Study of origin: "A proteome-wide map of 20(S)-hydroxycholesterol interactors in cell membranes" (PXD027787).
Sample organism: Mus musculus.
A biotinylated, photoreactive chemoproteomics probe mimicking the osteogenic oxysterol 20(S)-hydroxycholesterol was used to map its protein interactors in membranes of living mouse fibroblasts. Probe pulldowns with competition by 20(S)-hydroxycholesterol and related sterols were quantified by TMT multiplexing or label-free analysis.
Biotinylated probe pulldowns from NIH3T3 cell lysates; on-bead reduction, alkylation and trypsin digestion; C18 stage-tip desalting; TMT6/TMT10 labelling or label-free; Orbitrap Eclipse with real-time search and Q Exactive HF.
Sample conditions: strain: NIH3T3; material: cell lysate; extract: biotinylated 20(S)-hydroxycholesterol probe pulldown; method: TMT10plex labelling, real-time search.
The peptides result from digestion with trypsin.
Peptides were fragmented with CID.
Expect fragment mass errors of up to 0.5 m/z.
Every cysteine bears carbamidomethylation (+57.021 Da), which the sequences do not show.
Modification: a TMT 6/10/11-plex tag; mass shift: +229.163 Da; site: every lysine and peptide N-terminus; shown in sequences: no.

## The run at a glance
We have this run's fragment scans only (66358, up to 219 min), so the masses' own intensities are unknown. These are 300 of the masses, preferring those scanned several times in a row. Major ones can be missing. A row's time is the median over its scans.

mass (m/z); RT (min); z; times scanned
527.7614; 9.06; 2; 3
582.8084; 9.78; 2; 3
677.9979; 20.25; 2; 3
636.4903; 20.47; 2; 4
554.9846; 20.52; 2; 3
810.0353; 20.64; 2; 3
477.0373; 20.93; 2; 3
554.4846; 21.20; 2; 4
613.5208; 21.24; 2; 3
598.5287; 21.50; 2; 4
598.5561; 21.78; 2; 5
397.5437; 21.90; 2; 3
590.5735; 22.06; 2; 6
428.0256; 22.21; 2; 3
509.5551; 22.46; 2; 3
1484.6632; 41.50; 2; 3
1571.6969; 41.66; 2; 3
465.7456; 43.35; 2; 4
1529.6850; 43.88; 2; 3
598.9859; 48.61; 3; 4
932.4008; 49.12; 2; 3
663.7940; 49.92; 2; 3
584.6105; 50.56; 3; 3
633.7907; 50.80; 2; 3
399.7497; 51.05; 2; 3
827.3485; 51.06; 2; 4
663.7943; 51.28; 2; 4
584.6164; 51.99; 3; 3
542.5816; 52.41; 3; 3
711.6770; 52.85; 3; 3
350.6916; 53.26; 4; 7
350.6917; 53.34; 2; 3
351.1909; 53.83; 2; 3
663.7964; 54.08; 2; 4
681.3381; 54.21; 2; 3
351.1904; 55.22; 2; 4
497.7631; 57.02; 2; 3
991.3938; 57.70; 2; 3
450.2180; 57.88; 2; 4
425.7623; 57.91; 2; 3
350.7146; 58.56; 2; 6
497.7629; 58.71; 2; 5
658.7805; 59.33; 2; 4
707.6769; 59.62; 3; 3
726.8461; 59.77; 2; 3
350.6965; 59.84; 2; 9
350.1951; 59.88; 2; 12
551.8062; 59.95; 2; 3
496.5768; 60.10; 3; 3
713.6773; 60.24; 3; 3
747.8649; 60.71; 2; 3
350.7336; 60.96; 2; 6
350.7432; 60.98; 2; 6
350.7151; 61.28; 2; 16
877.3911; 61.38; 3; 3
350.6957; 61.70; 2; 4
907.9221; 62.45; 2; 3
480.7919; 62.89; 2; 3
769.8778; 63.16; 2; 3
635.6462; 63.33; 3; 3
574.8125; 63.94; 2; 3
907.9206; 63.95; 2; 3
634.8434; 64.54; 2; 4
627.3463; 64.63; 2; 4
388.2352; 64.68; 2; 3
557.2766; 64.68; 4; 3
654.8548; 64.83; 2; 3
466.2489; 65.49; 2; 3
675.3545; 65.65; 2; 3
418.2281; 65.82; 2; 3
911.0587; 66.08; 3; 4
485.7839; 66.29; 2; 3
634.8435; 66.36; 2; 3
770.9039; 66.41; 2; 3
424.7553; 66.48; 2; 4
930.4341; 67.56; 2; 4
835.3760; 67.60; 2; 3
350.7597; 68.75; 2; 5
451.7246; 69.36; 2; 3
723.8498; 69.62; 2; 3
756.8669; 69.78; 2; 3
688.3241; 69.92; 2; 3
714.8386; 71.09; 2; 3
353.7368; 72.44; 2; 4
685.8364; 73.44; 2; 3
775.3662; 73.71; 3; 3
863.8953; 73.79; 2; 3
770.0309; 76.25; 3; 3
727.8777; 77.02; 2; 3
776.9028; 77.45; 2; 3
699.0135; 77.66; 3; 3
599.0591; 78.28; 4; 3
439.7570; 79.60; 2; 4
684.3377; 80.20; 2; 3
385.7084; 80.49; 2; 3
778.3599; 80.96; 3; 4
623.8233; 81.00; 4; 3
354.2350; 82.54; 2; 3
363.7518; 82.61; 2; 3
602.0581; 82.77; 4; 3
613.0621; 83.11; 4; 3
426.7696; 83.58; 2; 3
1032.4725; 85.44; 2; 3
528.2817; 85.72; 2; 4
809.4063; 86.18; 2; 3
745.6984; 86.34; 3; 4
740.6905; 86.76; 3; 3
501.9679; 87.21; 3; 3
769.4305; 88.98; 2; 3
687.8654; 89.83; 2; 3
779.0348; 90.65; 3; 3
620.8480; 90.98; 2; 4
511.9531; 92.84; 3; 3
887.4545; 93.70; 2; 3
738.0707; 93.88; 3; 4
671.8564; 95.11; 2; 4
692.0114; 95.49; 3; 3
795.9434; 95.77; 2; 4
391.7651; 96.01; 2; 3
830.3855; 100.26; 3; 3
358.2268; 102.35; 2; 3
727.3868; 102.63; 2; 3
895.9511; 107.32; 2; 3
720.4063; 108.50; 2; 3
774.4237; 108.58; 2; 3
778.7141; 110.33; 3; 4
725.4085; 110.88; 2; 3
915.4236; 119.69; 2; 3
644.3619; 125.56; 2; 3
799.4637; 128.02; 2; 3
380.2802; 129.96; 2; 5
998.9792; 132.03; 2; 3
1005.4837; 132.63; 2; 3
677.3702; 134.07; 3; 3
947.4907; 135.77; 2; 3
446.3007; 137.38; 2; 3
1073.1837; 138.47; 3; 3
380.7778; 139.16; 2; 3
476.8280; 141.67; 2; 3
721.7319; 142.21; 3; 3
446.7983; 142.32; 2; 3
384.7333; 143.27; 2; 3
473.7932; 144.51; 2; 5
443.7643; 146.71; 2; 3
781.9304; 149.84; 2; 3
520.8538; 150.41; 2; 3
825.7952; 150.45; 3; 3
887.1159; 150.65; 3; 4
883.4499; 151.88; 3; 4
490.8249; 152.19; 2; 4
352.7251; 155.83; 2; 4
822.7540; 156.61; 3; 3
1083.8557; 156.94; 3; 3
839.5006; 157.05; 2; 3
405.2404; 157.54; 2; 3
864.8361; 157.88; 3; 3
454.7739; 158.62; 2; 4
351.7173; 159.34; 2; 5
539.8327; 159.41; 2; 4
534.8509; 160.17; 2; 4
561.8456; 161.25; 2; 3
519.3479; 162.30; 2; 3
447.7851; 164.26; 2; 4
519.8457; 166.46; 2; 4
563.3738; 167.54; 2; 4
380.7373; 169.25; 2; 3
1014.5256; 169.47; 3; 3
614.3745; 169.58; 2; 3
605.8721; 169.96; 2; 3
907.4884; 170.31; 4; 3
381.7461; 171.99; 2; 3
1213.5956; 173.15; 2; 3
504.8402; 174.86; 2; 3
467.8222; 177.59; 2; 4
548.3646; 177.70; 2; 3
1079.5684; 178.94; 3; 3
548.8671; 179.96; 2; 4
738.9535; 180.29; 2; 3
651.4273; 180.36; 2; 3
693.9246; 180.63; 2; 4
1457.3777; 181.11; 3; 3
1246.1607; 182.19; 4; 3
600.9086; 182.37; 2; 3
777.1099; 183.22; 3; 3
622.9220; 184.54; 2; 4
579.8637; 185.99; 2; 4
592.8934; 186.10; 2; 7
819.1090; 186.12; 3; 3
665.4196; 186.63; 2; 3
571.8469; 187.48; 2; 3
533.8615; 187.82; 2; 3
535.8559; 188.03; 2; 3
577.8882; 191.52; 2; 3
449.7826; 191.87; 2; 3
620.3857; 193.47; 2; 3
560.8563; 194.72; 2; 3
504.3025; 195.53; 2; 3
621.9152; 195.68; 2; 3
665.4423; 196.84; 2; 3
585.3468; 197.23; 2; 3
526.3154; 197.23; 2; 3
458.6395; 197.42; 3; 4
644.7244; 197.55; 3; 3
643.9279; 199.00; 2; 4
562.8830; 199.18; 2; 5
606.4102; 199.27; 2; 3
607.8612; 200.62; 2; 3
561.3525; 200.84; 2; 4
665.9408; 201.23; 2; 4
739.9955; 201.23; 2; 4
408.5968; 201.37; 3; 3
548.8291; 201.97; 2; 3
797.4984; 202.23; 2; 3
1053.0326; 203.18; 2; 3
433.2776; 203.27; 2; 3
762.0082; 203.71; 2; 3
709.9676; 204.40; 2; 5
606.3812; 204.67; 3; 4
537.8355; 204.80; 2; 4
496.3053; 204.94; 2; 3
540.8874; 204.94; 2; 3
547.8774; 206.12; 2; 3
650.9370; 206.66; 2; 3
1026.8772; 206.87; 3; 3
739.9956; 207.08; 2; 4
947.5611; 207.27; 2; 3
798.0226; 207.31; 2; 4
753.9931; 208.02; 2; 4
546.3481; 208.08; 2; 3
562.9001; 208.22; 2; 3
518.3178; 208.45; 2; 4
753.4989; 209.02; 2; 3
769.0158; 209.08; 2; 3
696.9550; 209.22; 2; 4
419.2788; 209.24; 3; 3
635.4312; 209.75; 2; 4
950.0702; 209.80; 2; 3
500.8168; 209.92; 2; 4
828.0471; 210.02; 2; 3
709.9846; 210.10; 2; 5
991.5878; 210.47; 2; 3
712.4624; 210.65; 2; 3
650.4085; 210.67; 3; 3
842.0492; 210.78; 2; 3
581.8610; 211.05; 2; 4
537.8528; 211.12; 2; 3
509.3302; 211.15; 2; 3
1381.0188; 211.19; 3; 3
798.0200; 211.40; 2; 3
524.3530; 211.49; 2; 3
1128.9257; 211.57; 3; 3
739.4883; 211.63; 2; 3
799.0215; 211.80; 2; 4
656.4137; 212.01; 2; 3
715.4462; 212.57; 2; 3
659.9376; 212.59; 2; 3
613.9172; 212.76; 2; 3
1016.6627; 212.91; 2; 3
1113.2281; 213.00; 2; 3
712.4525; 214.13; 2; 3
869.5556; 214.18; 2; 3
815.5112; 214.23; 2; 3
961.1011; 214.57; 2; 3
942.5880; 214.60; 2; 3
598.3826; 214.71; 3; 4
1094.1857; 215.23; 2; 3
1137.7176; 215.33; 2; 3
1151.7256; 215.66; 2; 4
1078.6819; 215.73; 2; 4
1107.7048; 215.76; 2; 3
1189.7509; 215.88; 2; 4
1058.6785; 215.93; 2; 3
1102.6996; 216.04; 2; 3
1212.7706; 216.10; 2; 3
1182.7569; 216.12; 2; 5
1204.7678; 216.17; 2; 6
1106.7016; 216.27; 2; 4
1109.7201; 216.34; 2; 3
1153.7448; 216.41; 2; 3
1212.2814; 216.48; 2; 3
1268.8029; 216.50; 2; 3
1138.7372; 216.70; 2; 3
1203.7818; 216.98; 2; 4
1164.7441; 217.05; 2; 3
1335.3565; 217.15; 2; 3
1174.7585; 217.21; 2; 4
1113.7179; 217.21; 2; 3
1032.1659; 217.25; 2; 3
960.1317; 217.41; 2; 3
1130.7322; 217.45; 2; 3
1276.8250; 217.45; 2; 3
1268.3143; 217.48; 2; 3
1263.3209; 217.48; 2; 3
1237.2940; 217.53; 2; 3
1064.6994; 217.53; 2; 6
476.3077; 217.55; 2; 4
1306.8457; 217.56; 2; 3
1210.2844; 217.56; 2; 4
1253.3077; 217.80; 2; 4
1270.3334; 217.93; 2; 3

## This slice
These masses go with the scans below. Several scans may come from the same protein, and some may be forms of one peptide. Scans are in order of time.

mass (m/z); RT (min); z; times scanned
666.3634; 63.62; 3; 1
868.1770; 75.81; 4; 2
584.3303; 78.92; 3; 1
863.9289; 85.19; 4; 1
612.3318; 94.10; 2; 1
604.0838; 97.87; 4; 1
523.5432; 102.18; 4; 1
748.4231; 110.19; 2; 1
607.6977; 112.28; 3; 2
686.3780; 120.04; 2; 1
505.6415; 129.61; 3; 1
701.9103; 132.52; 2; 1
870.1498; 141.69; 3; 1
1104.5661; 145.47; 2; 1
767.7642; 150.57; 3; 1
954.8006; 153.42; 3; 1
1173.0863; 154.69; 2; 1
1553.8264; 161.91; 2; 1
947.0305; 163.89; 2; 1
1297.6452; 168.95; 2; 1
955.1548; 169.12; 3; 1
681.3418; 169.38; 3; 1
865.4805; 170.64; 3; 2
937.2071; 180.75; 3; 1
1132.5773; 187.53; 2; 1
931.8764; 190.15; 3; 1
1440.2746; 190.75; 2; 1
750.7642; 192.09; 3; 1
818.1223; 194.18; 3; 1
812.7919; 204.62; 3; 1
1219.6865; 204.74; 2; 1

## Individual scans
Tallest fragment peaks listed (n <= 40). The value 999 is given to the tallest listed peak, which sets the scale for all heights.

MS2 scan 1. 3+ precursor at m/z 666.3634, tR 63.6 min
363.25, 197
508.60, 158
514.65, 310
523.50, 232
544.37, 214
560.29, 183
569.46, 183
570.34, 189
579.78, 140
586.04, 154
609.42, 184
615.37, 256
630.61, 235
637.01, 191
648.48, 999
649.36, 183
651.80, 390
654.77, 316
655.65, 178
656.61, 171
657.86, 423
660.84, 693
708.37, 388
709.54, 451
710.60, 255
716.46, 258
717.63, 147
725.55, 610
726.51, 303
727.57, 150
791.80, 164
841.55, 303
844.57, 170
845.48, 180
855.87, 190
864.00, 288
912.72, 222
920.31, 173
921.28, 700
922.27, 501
Peak labels:
y6++: 363.25
b8++: 523.50
b3: 544.37
b4: 615.37
b10++: 637.01
b5: 716.46
b5 13C: 717.63
y6: 725.55
y6 13C: 726.51
y14++: 791.80
b6: 844.57
Best hit: SVQATQNSQVPAERPR
Estimated probability: 80%
Competing matches: something else (20%)
Protein: Small ribosomal subunit protein mS29 (Dap3, Q9ER88), if the peptide is right

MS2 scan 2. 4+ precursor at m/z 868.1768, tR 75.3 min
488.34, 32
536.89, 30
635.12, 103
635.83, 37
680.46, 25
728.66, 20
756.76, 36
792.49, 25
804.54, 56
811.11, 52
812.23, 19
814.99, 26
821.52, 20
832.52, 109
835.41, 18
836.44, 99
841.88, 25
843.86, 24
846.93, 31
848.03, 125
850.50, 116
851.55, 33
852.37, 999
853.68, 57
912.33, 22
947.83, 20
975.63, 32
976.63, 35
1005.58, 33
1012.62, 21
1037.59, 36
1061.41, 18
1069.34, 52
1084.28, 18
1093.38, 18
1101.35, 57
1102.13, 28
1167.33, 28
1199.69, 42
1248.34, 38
Peak labels:
b6++: 488.34
b7++: 536.89
b9++: 635.12
y24+++ or b13-H2O++: 832.52
b6: 975.63
y20++: 1037.59
y23++: 1199.69
y24++: 1248.34
Best hit: RPQYSNPPVQGEVM[+15.9949]EGADN[+0.9840]QGAGEQGRPVR
Estimated probability: 20%
Competing matches: RPQYSNPPVQGEVM[+15.9949]EGADNQGAGEQ[+0.9840]GRPVR (15%); RPQYSNPPVQGEVM[+15.9949]EGADNQ[+0.9840]GAGEQGRPVR (10%); something else (55%)
Positional isomers that this scan does not fully resolve.
Protein: Y-box-binding protein 1 (Ybx1, P62960), if the peptide is right

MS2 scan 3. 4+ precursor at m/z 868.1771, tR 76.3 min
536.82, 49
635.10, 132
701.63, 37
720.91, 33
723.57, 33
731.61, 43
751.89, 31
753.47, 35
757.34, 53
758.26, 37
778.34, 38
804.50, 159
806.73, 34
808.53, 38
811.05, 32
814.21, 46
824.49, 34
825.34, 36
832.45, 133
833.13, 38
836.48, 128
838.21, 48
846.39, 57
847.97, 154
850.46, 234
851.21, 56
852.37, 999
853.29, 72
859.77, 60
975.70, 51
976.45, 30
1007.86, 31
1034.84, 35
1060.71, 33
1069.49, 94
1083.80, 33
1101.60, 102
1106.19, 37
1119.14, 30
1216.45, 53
Peak labels: nothing assigned
Best hit: none found

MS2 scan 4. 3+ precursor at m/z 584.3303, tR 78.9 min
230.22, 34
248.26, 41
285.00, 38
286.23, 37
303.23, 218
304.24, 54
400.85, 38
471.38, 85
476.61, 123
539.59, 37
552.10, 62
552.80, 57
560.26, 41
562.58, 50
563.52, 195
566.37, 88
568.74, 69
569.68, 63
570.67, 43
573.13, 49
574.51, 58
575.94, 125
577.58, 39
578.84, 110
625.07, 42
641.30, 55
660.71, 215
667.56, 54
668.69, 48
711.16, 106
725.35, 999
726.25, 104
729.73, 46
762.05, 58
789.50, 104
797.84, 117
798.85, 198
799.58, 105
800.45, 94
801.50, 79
Peak labels:
y2: 303.23
y7++: 400.85
b3: 471.38
b7++: 476.61
b10++: 625.07
b11++: 660.71
b5: 667.56
b12++: 725.35
Best hit: AGLPVQRPEAAEQR
Estimated probability: 99%
Protein: Solute carrier family 38 member 10 (Slc38a10, Q5I012)

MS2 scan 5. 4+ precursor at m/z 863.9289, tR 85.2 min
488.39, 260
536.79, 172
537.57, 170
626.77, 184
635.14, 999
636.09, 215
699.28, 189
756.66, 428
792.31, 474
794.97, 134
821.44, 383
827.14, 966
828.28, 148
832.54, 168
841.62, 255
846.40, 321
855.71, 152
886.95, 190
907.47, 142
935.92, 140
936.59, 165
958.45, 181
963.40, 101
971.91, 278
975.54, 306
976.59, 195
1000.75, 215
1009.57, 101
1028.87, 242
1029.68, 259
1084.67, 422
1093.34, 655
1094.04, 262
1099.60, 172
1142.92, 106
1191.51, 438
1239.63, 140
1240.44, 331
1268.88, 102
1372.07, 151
Peak labels:
b6++: 488.39
b7++: 536.79
b9++ or y12++: 635.14
b10++: 699.28
y15++: 756.66
b12++: 792.31
y24+++: 827.14
y7 or b13++: 841.62
y18++: 935.92
b6-NH3: 958.45
b15++: 971.91
b6: 975.54
b6 13C: 976.59
y19++: 1000.75
y10-NH3: 1009.57
y20++: 1028.87
y21++ or b18++: 1093.34
y22++: 1142.92
y23++: 1191.51
y24++: 1239.63
b9 or y12: 1268.88
Best hit: RPQYSNPPVQGEVMEGADNQGAGEQGRPVR
Estimated probability: 90%
Protein: Y-box-binding protein 1 (Ybx1, P62960)

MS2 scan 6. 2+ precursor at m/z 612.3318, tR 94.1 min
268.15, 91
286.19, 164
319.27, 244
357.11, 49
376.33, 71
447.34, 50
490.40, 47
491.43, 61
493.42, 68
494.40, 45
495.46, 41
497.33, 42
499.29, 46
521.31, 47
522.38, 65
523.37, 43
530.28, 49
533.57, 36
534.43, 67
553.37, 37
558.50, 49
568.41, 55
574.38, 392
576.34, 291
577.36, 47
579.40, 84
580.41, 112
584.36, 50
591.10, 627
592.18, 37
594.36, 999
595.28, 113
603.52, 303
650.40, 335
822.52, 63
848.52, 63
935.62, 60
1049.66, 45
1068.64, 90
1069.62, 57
Peak labels:
b4: 574.38
parent-H2O++: 603.52
y5: 650.40
b6: 822.52
b7: 935.62
b8: 1049.66
Best hit: GTADTFLNR
Estimated probability: 50%
Competing matches: something else (50%)
Protein: Phosphatidylserine lipase ABHD16A (Abhd16a, Q9Z1Q2), if the peptide is right

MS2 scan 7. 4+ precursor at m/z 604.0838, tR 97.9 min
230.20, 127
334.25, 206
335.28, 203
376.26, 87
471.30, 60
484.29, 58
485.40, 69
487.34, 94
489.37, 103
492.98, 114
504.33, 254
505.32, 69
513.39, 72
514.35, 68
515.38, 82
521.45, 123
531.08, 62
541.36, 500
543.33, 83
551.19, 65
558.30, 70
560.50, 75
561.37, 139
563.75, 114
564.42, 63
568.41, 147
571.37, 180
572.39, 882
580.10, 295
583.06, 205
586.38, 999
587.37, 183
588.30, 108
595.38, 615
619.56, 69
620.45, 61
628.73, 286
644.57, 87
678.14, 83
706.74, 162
Peak labels:
y1: 376.26
y9++: 563.75
b9++: 580.10
y10++: 628.73
b10++: 644.57
y11++: 678.14
y12++: 706.74
Best hit: VNLEESTGVENSPAGARPK
Estimated probability: 90%
Protein: Sec1 family domain-containing protein 1 (Scfd1, Q8BRF7)

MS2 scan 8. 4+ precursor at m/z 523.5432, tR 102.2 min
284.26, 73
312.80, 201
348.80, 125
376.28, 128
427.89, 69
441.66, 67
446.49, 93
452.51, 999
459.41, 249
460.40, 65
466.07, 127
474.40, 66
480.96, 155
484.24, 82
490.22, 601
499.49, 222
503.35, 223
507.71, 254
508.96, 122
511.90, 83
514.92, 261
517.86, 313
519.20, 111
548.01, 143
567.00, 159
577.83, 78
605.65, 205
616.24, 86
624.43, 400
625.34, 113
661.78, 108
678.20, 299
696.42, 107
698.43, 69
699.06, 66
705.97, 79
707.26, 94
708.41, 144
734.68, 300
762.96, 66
Peak labels:
b3++: 284.26
y3++: 312.80
b4++: 348.80
y1: 376.28
b5++: 441.66
b7+++: 452.51
b8+++ or b6-H2O++: 490.22
b6++: 499.49
parent-H2O++++: 519.20
y5++: 548.01
y6++: 605.65
y3: 624.43
y3 13C: 625.34
b4: 696.42
y7++: 698.43
b8++: 734.68
y8++: 762.96
Best hit: HAEEWDKITM[+15.9949]K
Estimated probability: 99%
Protein: Amine oxidase [flavin-containing] A (Maoa, Q64133)

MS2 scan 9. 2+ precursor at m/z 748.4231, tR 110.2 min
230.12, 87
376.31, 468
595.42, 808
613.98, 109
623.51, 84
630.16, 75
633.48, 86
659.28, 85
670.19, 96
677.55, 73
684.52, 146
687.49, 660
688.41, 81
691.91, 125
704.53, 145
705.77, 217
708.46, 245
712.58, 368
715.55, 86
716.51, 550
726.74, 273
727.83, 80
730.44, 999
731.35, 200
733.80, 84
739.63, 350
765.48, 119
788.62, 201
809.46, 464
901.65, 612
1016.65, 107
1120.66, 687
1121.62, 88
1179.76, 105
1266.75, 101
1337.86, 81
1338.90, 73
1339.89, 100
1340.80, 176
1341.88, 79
Peak labels:
y1: 376.31
b3: 595.42
y4: 687.49
y4 13C: 688.41
b4: 708.46
parent-H2O++: 739.63
y5: 788.62
b5: 809.46
y6: 901.65
y7: 1016.65
b8: 1120.66
b8 13C: 1121.62
y8: 1179.76
Best hit: SYDLTPVDK
Estimated probability: 99%
Protein: Sec1 family domain-containing protein 1 (Scfd1, Q8BRF7)

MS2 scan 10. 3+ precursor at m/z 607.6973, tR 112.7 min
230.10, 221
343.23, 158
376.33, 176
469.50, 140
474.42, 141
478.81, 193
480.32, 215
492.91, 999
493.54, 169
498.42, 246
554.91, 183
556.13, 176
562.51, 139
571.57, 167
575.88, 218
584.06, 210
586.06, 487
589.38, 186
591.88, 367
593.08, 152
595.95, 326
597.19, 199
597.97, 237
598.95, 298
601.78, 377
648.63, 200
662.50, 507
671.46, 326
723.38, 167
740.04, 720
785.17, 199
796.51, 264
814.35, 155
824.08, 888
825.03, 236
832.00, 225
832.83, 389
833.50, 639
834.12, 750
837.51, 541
Peak labels:
b1: 343.23
b2: 480.32
b4++: 492.91
y4: 498.42
y8++: 597.97
parent-H2O+++: 601.78
b7++: 662.50
y9++: 671.46
y10++: 740.04
b10++: 824.08
y7: 837.51
Best hit: IHFKPELPPER
Estimated probability: 99%
Protein: Amine oxidase [flavin-containing] A (Maoa, Q64133)

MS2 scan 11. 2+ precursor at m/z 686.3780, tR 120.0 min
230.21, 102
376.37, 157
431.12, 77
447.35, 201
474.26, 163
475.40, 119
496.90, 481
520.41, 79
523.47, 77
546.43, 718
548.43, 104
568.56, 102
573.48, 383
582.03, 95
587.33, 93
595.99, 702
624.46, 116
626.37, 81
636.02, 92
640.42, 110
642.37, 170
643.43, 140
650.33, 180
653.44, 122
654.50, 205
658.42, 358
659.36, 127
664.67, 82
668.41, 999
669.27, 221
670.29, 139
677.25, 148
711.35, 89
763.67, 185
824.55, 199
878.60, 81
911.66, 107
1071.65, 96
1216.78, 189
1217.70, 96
Peak labels:
y1: 376.37
a3: 520.41
y2: 523.47
b3: 548.43
y3-NH3: 653.44
parent-H2O++: 677.25
y5: 824.55
y6: 911.66
y7: 1071.65
Best hit: ACSPGFFK
Estimated probability: 90%
Protein: Ephrin type-A receptor 2 (Epha2, Q03145)

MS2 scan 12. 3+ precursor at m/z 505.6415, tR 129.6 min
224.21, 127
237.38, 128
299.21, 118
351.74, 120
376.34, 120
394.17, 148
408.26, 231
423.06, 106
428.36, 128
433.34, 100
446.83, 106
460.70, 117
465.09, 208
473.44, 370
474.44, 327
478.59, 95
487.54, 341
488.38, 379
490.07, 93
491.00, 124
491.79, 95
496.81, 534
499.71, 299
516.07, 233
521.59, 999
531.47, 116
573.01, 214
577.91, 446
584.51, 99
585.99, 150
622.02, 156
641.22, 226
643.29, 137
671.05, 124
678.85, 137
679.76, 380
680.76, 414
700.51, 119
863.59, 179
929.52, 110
Peak labels:
y1: 376.34
y5++: 408.26
y6++: 465.09
y2: 473.44
parent-H2O+++: 499.71
y7++: 521.59
b4: 700.51
Best hit: SR[+0.9840]LLPNMPK
Estimated probability: 85%
Competing matches: something else (15%)
Protein: Calcineurin-binding protein cabin-1 (Cabin1, G3X8Q1)

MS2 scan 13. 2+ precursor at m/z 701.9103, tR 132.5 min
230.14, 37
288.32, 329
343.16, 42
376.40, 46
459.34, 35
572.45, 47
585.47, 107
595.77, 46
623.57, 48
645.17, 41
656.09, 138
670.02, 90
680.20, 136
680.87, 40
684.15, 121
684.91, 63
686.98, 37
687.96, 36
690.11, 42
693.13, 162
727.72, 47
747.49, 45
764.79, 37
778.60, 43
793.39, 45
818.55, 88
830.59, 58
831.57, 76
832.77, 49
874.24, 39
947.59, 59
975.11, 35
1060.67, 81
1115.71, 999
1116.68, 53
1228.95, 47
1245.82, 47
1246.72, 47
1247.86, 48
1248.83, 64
Peak labels:
y2: 288.32
b3: 585.47
parent-H2O++: 693.13
y7: 747.49
y8: 818.55
y9: 947.59
y10: 1060.67
b9: 1115.71
b9 13C: 1116.68
Best hit: LLEAGSSLDIR
Estimated probability: 99%
Protein: Palmitoyltransferase ZDHHC13 (Zdhhc13, Q9CWU2)

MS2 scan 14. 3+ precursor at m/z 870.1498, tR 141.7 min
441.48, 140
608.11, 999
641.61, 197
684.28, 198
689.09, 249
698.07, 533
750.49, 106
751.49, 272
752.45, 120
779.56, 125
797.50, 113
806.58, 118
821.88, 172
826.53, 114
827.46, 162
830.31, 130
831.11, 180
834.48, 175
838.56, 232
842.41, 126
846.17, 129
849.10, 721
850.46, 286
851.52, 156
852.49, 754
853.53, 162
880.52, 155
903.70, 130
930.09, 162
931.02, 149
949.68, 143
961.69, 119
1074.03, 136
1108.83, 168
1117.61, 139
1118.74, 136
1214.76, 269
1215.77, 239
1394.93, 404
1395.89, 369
Peak labels:
y10++: 608.11
b9++: 641.61
b10-H2O++: 689.09
b10++: 698.07
y5: 751.49
y5 13C: 752.45
y6: 850.46
y6 13C: 851.52
y7: 949.68
b18++: 1074.03
y9: 1117.61
y10: 1214.76
y10 13C: 1215.77
b10: 1394.93
b10 13C: 1395.89
Best hit: SRPYLFSNSLPPAVVGCASK
Estimated probability: 90%
Protein: 2-amino-3-ketobutyrate coenzyme A ligase, mitochondrial (Gcat, O88986)

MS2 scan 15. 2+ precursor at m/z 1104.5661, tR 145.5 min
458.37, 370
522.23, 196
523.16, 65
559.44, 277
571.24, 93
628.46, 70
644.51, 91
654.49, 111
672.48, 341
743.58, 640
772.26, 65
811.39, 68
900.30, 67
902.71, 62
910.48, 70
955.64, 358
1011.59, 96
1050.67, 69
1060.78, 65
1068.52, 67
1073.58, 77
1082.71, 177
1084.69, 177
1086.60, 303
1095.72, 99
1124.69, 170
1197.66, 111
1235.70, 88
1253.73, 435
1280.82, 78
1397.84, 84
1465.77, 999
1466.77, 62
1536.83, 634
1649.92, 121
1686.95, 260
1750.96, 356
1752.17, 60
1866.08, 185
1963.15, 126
Peak labels:
b2: 458.37
y4: 522.23
y4 13C: 523.16
b3: 559.44
a4: 644.51
b4-H2O: 654.49
b4: 672.48
b5: 743.58
y7: 811.39
y8: 910.48
b7: 955.64
y9: 1011.59
b8: 1084.69
parent-H2O++: 1095.72
y10: 1124.69
b9: 1197.66
y11-H2O: 1235.70
y11: 1253.73
b10-H2O: 1280.82
b11: 1397.84
y13: 1465.77
y13 13C: 1466.77
y14: 1536.83
y15: 1649.92
b14: 1686.95
y16: 1750.96
y17: 1866.08
b16: 1963.15
Best hit: IDTIAPDEITVSSDFEAR
Estimated probability: 99%
Protein: Ephrin type-A receptor 2 (Epha2, Q03145)

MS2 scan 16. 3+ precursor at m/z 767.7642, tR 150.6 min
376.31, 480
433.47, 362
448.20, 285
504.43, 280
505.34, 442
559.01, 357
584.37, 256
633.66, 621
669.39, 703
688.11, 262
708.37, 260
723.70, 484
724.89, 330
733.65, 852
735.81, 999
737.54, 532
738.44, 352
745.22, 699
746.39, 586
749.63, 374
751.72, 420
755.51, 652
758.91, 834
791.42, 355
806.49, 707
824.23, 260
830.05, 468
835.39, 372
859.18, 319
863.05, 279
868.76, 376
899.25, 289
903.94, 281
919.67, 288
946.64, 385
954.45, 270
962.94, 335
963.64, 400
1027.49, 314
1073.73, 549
Peak labels:
y1: 376.31
y2: 505.34
b10++: 633.66
b11++: 669.39
b12++: 733.65
b13++: 791.42
y5: 835.39
b16-H2O++ or b16-NH3++: 954.45
b16++: 962.94
Best hit: LSVQDPVVVVAEDSQEK via the M+1 peak
Estimated probability: 65%
Competing matches: something else (35%)
Protein: Solute carrier family 38 member 10 (Slc38a10, Q5I012), if the peptide is right

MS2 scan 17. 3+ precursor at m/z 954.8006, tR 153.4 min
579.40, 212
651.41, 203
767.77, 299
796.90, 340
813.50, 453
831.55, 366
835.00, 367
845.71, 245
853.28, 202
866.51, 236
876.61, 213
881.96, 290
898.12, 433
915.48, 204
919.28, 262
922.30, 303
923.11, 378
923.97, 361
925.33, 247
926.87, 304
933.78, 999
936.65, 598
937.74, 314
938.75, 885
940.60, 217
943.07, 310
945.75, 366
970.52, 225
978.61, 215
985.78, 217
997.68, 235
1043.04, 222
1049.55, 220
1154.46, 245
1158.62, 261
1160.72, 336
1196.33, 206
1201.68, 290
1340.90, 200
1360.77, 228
Peak labels:
a3: 579.40
y3: 651.41
b12++: 831.55
y5: 866.51
y14++: 933.78
b14++: 970.52
b6: 997.68
b16++: 1049.55
b7: 1160.72
y8: 1201.68
b9: 1360.77
Best hit: ETFNLYYAESDVDYGTNFQK
Estimated probability: 90%
Protein: Ephrin type-A receptor 2 (Epha2, Q03145)

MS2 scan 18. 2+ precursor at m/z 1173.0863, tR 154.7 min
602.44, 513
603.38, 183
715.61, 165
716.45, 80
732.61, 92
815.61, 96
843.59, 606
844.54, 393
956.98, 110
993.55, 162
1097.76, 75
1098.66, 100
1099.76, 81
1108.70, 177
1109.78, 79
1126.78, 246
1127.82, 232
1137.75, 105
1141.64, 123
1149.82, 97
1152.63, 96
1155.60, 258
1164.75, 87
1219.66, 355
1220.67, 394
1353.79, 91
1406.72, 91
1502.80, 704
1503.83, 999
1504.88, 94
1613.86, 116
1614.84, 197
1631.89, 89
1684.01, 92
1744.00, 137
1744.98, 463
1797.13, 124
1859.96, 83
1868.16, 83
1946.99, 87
Peak labels:
b4: 602.44
b4 13C: 603.38
b5: 715.61
a6: 815.61
b6: 843.59
b6 13C: 844.54
y9: 993.55
a8: 1098.66
b8-H2O: 1108.70
b8: 1126.78
y11: 1219.66
y13: 1502.80
y14-NH3: 1613.86
y15: 1744.00
Best hit: GLSDLQPWPEQMAIACGSR
Estimated probability: 90%
Protein: Dolichyl-phosphate beta-glucosyltransferase (Alg5, Q9DB25)

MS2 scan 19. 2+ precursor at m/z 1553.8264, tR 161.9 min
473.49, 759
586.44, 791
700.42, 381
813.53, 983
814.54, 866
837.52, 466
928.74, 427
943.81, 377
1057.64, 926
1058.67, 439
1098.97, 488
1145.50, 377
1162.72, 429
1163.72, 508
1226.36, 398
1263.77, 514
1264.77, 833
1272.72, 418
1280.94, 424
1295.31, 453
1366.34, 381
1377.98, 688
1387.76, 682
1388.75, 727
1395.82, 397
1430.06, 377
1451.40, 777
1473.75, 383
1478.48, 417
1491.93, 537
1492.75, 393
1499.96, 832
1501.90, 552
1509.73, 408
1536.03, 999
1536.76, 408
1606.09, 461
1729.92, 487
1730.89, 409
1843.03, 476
Peak labels:
y2: 473.49
y3: 586.44
y4: 700.42
y5: 813.53
y6: 928.74
b7: 1057.64
b7 13C: 1058.67
y8: 1162.72
y9: 1263.77
b9: 1272.72
b10: 1387.76
b10 13C: 1388.75
y11: 1491.93
y11 13C: 1492.75
y12: 1606.09
b13: 1729.92
b13 13C: 1730.89
b14: 1843.03
Best hit: EITQIQDTNDINDITYADLNLPK via the M+1 peak
Estimated probability: 98%
Protein: Tyrosine-protein phosphatase non-receptor type substrate 1 (Ptpns1, Q2M4I8)

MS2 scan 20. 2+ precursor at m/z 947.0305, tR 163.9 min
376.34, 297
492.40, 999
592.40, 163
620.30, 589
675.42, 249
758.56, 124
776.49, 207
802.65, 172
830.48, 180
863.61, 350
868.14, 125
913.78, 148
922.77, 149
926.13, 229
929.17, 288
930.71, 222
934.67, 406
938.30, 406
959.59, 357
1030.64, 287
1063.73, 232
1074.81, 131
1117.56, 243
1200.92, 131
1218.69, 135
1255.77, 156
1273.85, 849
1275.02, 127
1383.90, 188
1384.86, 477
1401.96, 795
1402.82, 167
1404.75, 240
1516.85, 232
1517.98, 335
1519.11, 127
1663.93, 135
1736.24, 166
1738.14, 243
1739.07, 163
Peak labels:
y1: 376.34
b2: 492.40
a3: 592.40
b3: 620.30
y3: 675.42
y4-H2O: 758.56
y4: 776.49
a5: 802.65
b5: 830.48
y5: 863.61
y6: 934.67
parent-H2O++: 938.30
b6: 959.59
b7: 1030.64
y7: 1063.73
b8: 1117.56
b9: 1218.69
y9-H2O: 1255.77
y9: 1273.85
y9 13C: 1275.02
y10-H2O: 1383.90
y10-NH3: 1384.86
y10: 1401.96
y10 13C: 1402.82
b10: 1404.75
y11: 1516.85
b11: 1517.98
b11 13C: 1519.11
Best hit: FDQPLEASTWLK
Estimated probability: 99%
Protein: Small ribosomal subunit protein mS29 (Dap3, Q9ER88)

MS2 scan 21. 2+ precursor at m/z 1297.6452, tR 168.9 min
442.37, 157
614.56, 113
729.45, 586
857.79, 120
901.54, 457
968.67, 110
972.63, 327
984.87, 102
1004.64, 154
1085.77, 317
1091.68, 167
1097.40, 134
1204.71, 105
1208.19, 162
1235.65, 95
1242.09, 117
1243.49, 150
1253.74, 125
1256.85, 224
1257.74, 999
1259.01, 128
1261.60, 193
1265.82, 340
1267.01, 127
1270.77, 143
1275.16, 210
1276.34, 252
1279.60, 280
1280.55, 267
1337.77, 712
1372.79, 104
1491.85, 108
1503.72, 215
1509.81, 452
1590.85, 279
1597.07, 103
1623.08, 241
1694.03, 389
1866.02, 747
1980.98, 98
Peak labels:
b2: 442.37
b4: 614.56
b5: 729.45
b7: 857.79
y7: 901.54
y8: 972.63
b8: 1004.64
y9: 1085.77
b9: 1091.68
b10-H2O: 1204.71
y11: 1257.74
b11: 1337.77
y12: 1372.79
b13-H2O: 1491.85
y13: 1503.72
b13: 1509.81
y14: 1590.85
b14: 1623.08
b15: 1694.03
y17: 1866.02
y18: 1980.98
Best hit: LVATDGAFSMDGDIAPLQDICR
Estimated probability: 99%
Protein: 2-amino-3-ketobutyrate coenzyme A ligase, mitochondrial (Gcat, O88986)

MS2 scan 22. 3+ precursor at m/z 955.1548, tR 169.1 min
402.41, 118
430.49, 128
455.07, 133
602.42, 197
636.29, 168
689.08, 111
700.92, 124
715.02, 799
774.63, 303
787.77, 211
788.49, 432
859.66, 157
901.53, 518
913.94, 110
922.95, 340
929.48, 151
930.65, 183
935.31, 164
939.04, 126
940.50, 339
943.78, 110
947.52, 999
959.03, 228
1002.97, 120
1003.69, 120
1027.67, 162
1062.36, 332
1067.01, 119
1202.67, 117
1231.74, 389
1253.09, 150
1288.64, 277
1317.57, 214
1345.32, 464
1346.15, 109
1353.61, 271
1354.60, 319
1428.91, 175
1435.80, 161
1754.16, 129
Peak labels:
b2: 402.41
b4: 602.42
b11++: 715.02
b12++: 788.49
b14++: 901.53
y8-H2O: 929.48
y8: 947.52
b15++: 959.03
y9: 1062.36
y21++: 1231.74
y11: 1288.64
b22++: 1345.32
b11: 1428.91
y12: 1435.80
Best hit: GDTVARPLFLEFPEDPSTWSVDR
Estimated probability: 90%
Protein: Lysosomal alpha-glucosidase (Gaa, P70699)

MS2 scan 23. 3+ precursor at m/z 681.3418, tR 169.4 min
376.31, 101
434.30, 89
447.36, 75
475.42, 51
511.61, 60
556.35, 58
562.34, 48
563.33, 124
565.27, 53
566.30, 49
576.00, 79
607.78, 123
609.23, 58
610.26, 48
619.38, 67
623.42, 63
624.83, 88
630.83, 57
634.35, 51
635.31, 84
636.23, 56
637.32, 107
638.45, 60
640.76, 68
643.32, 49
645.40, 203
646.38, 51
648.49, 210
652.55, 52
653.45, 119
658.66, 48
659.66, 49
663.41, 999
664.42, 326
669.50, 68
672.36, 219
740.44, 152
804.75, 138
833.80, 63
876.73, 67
Peak labels:
y4: 434.30
y5: 563.33
b8++: 576.00
y6: 634.35
b4-H2O: 672.36
b12++: 804.75
Best hit: LAFELFAEEQAEGSDR via the M+1 peak
Estimated probability: 75%
Competing matches: something else (25%)
Protein: Lysophospholipid acyltransferase LPCAT4 (Lpcat4, Q6NVG1), if the peptide is right

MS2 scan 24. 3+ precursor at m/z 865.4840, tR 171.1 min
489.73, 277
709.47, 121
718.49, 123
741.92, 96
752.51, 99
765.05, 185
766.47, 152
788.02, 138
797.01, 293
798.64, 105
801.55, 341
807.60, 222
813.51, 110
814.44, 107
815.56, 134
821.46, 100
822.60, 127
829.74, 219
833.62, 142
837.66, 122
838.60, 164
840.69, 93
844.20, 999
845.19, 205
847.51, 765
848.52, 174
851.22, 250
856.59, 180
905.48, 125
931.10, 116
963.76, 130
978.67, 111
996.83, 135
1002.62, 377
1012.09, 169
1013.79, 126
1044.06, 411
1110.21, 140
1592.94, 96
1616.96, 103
Peak labels:
b4++: 489.73
y3: 709.47
b9-H2O++: 788.02
b9++: 797.01
y5: 905.48
b4: 978.67
y6: 1002.62
b14++: 1110.21
b9: 1592.94
y11: 1616.96
Best hit: EFKDPLM[+15.9949]QEPPVWFK
Estimated probability: 90%
Protein: Sigma intracellular receptor 2 (Tmem97, Q8VD00)

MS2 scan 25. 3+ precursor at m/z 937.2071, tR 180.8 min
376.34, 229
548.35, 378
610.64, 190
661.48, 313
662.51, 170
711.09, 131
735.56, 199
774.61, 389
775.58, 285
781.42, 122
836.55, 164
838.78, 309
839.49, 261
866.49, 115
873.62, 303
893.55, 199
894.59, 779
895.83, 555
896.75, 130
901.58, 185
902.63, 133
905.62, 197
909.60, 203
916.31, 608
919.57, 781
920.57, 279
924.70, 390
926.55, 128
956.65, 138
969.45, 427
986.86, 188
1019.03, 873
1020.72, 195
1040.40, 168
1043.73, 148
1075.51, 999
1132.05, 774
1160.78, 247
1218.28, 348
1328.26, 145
Peak labels:
y1: 376.34
y3: 548.35
b8++: 610.64
y4: 661.48
y4 13C: 662.51
y5: 774.61
b12++: 838.78
y6: 873.62
b14++: 969.45
b15++: 1019.03
y7: 1020.72
b16++: 1075.51
b17++: 1132.05
Best hit: KFVGGSGQISEQIM[+15.9949]VLLGDK
Estimated probability: 90%
Protein: Amine oxidase [flavin-containing] A (Maoa, Q64133)

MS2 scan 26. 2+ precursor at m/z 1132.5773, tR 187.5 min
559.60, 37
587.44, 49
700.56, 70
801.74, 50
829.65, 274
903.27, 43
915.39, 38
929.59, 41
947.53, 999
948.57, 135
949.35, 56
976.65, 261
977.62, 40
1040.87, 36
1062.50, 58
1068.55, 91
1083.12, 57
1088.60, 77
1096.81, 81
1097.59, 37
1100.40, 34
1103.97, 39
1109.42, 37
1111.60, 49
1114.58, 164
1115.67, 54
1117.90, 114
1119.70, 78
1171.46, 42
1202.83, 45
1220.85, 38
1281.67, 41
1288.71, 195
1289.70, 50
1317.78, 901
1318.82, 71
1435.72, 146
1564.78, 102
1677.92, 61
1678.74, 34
Relative to scan 22, the neutral mass is about 599.30 Da lighter. The peaks in common include that scan's y8, y9, y11 and y12. Shifted by that mass: scan 22's b11 to 829.65 (b5 here).
Peak labels:
a3: 559.60
b3: 587.44
b4: 700.56
b5: 829.65
y8-H2O: 929.59
y8: 947.53
y8 13C: 948.57
b6: 976.65
b6 13C: 977.62
y9: 1062.50
b8: 1202.83
y11: 1288.71
y11 13C: 1289.70
b9: 1317.78
b9 13C: 1318.82
y12: 1435.72
y13: 1564.78
y14: 1677.92
y14 13C: 1678.74
Best hit: PLFLEFPEDPSTWSVDR
Estimated probability: 90%
Protein: Lysosomal alpha-glucosidase (Gaa, P70699)

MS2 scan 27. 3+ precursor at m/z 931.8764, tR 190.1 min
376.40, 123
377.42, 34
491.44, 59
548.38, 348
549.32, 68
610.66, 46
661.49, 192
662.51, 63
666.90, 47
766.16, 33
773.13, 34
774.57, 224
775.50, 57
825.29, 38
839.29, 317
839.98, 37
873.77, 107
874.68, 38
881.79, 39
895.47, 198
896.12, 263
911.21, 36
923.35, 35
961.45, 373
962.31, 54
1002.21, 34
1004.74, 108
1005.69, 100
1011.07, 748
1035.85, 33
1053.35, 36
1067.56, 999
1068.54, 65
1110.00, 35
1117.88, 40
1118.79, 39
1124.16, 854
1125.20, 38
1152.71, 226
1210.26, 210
Relative to scan 25, the neutral mass is about 15.99 Da lighter. Shared peaks include that scan's b8++, y1, y3, y4, y5 and y6. Moved by the same mass, divided by the ion's charge: scan 25's b14++ to 961.45, b16++ to 1067.56, y7 to 1004.74.
Peak labels:
y1: 376.40
y1 13C: 377.42
y2: 491.44
y3: 548.38
y3 13C: 549.32
b8++: 610.66
y4: 661.49
y4 13C: 662.51
b11-H2O++: 766.16
y5: 774.57
y5 13C: 775.50
b12++: 839.29
y6: 873.77
y6 13C: 874.68
b13++: 895.47
b14++: 961.45
y7: 1004.74
b16++: 1067.56
y8: 1117.88
Best hit: KFVGGSGQISEQIMVLLGDK
Estimated probability: 99%
Protein: Amine oxidase [flavin-containing] A (Maoa, Q64133)

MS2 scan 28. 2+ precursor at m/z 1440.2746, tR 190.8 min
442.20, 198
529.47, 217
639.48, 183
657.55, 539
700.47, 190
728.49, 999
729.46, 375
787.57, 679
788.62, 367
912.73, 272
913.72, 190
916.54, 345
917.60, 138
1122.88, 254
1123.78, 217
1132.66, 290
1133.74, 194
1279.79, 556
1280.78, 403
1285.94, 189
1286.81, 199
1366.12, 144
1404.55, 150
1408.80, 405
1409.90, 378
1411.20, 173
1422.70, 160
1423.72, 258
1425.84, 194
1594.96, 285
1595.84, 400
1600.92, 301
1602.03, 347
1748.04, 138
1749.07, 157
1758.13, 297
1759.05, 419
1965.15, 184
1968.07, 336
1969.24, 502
Peak labels:
b3: 529.47
b4-H2O: 639.48
b4: 657.55
a5: 700.47
b5: 728.49
b5 13C: 729.46
y7: 787.57
y7 13C: 788.62
b7: 912.73
b7 13C: 913.72
y8: 916.54
y8 13C: 917.60
b9: 1122.88
b9 13C: 1123.78
y10: 1132.66
y10 13C: 1133.74
y11: 1279.79
y11 13C: 1280.78
b10: 1285.94
y12: 1408.80
y12 13C: 1409.90
y14: 1594.96
b13: 1600.92
b13 13C: 1602.03
b14: 1748.04
b14 13C: 1749.07
y15: 1758.13
y17: 1968.07
y17 13C: 1969.24
Best hit: VLSQAPSPLYSVEFSEEPFGVIVR
Estimated probability: 99%
Protein: Lysosomal alpha-glucosidase (Gaa, P70699)

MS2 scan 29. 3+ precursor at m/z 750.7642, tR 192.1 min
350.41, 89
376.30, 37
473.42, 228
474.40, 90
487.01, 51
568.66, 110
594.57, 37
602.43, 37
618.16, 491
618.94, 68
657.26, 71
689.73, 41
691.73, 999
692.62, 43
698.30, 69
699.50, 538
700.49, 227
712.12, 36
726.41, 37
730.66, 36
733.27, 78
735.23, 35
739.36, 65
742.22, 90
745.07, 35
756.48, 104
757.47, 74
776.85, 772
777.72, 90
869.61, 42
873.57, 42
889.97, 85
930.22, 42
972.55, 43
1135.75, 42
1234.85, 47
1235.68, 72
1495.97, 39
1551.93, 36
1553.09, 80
Peak labels:
y4++: 350.41
y1: 376.30
y2: 473.42
y2 13C: 474.40
b8++: 487.01
b9++: 568.66
y3: 602.43
b10++: 618.16
y10++: 689.73
b11++: 691.73
y4: 699.50
y4 13C: 700.49
parent-H2O+++: 745.07
y5: 756.48
b13++: 776.85
y6: 869.61
b7: 873.57
b15++: 889.97
b8: 972.55
b9: 1135.75
b10: 1234.85
b13: 1551.93
Best hit: STGGILDVYVFLGPEPK
Estimated probability: 99%
Protein: Lysosomal alpha-glucosidase (Gaa, P70699)

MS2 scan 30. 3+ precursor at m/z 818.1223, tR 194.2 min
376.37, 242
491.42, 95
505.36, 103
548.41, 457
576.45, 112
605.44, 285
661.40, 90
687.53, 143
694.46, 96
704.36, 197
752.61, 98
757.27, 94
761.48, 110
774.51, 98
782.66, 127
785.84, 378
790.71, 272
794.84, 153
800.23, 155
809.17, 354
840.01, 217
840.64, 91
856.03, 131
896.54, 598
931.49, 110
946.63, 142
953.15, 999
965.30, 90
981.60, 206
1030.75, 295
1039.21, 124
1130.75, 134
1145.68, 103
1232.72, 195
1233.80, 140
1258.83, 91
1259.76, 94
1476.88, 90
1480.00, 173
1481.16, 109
Compared with scan 25, this peptide measures about 357.25 Da lighter. The peaks in common include that scan's y1, y3, y4 and y5. Moved by the same mass, divided by the ion's charge: that scan's b14++ to 790.71 (b13++ here), b15++ to 840.01 (b14++ here), b16++ to 896.54 (b15++ here), b17++ to 953.15 (b16++ here).
Peak labels:
y1: 376.37
y2: 491.42
a3: 505.36
y3: 548.41
y4: 661.40
y5: 774.51
b13++: 790.71
b14++: 840.01
b15++: 896.54
b16++: 953.15
b17++: 981.60
Best hit: FVGGSGQISEQIM[+15.9949]VLLGDK
Estimated probability: 90%
Protein: Amine oxidase [flavin-containing] A (Maoa, Q64133)

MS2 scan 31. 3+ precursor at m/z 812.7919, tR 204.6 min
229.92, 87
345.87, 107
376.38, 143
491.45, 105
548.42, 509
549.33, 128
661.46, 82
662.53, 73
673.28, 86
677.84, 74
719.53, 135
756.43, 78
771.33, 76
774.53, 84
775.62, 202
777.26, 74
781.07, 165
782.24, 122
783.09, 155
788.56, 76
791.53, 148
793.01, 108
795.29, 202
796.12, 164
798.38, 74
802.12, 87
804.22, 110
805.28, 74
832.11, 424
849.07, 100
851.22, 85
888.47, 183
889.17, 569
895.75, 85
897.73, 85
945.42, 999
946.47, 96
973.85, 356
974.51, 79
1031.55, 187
Relative to scan 30, the neutral mass is about 15.99 Da lighter. Recurring here: scan 30's y1, y2, y3, y4 and y5. Moved by the same mass, divided by the ion's charge: that scan's b14++ to 832.11, b15++ to 888.47, b16++ to 945.42, b17++ to 973.85.
Peak labels:
y1: 376.38
y2: 491.45
y3: 548.42
y3 13C: 549.33
y4: 661.46
y5-H2O: 756.43
y5: 774.53
b14++: 832.11
b15++: 888.47
b16++: 945.42
b17++: 973.85
b18++: 1031.55
Best hit: FVGGSGQISEQIMVLLGDK
Estimated probability: 90%
Protein: Amine oxidase [flavin-containing] A (Maoa, Q64133)

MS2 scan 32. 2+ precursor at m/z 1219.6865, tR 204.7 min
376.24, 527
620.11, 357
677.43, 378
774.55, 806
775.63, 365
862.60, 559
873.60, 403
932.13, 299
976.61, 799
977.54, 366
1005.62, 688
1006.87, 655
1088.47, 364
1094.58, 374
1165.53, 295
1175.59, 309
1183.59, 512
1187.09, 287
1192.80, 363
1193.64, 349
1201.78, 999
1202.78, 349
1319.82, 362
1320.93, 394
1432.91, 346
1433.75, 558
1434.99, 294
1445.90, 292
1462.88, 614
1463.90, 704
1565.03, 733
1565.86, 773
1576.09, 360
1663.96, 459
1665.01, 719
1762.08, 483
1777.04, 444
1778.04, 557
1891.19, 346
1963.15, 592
Peak labels:
y1: 376.24
b5: 677.43
y5: 774.55
y5 13C: 775.63
b7: 862.60
y6: 873.60
b12: 1433.75
y11-NH3: 1445.90
y11: 1462.88
y12: 1576.09
b14: 1663.96
b15: 1777.04
b15 13C: 1778.04
Best hit: FVGGSGQISEQ[+0.9840]IMVLLGDK via the M+1 peak
Estimated probability: 75%
Competing matches: something else (25%)
Protein: Amine oxidase [flavin-containing] A (Maoa, Q64133), if the peptide is right

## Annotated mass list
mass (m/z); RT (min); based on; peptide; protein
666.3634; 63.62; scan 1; SVQATQNSQVPAERPR (uncertain); Dap3, if the peptide is right
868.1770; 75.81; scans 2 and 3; RPQYSNPPVQGEVM[+15.9949]EGADN[+0.9840]QGAGEQGRPVR (only a guess); Ybx1, if the peptide is right
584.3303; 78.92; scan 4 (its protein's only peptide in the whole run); AGLPVQRPEAAEQR; Slc38a10 (rests on one peptide)
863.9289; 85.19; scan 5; RPQYSNPPVQGEVMEGADNQGAGEQGRPVR; Ybx1
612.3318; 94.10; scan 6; GTADTFLNR (uncertain); Abhd16a, if the peptide is right
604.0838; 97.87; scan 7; VNLEESTGVENSPAGARPK; Scfd1
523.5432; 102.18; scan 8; HAEEWDKITM[+15.9949]K; Maoa
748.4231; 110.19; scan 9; SYDLTPVDK; Scfd1
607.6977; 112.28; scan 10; IHFKPELPPER; Maoa
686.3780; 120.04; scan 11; ACSPGFFK; Epha2
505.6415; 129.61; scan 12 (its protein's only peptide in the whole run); SR[+0.9840]LLPNMPK; Cabin1 (rests on one peptide)
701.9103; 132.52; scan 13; LLEAGSSLDIR; Zdhhc13
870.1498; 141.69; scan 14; SRPYLFSNSLPPAVVGCASK; Gcat
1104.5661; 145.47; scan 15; IDTIAPDEITVSSDFEAR; Epha2
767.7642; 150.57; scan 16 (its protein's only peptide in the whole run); LSVQDPVVVVAEDSQEK via the M+1 peak (uncertain); Slc38a10, if the peptide is right (rests on one peptide)
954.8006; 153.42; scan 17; ETFNLYYAESDVDYGTNFQK; Epha2
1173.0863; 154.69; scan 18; GLSDLQPWPEQMAIACGSR; Alg5
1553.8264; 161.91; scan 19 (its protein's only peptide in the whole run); EITQIQDTNDINDITYADLNLPK via the M+1 peak; Ptpns1 (rests on one peptide)
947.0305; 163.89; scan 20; FDQPLEASTWLK; Dap3
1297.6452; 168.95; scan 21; LVATDGAFSMDGDIAPLQDICR; Gcat
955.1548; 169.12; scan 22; GDTVARPLFLEFPEDPSTWSVDR; Gaa
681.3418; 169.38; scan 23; LAFELFAEEQAEGSDR via the M+1 peak (uncertain); Lpcat4, if the peptide is right
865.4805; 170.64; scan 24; EFKDPLM[+15.9949]QEPPVWFK; Tmem97
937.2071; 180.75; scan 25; KFVGGSGQISEQIM[+15.9949]VLLGDK; Maoa
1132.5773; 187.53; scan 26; PLFLEFPEDPSTWSVDR; Gaa
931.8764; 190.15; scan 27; KFVGGSGQISEQIMVLLGDK; Maoa
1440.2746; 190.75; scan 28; VLSQAPSPLYSVEFSEEPFGVIVR; Gaa
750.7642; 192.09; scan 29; STGGILDVYVFLGPEPK; Gaa
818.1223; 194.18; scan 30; FVGGSGQISEQIM[+15.9949]VLLGDK; Maoa
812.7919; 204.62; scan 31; FVGGSGQISEQIMVLLGDK; Maoa
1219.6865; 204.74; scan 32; FVGGSGQISEQ[+0.9840]IMVLLGDK via the M+1 peak (uncertain); Maoa, if the peptide is right

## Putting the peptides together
- Scans 7 and 9: 2 peptides of Sec1 family domain-containing protein 1 (Scfd1, Q8BRF7). These scans cover residues 289-307 and 313-321 of its 639 residues.
- Scans 8, 10, 25, 27, 30 and 31: 4 peptides of Amine oxidase [flavin-containing] A (Maoa, Q64133). These scans cover residues 148-158, 218-237 and 281-291 of its 526 residues. Scan 32 may belong here too.
- Scans 11, 15 and 17: 3 peptides of Ephrin type-A receptor 2 (Epha2, Q03145). These scans cover residues 116-135, 141-158 and 276-283 of its 977 residues.
- Scans 14 and 21: 2 peptides of 2-amino-3-ketobutyrate coenzyme A ligase, mitochondrial (Gcat, O88986). These scans cover residues 195-216 and 286-305 of its 416 residues.
- Scans 22, 26, 28 and 29: 4 peptides of Lysosomal alpha-glucosidase (Gaa, P70699). These scans cover residues 200-223, 332-348 and 720-742 of its 953 residues.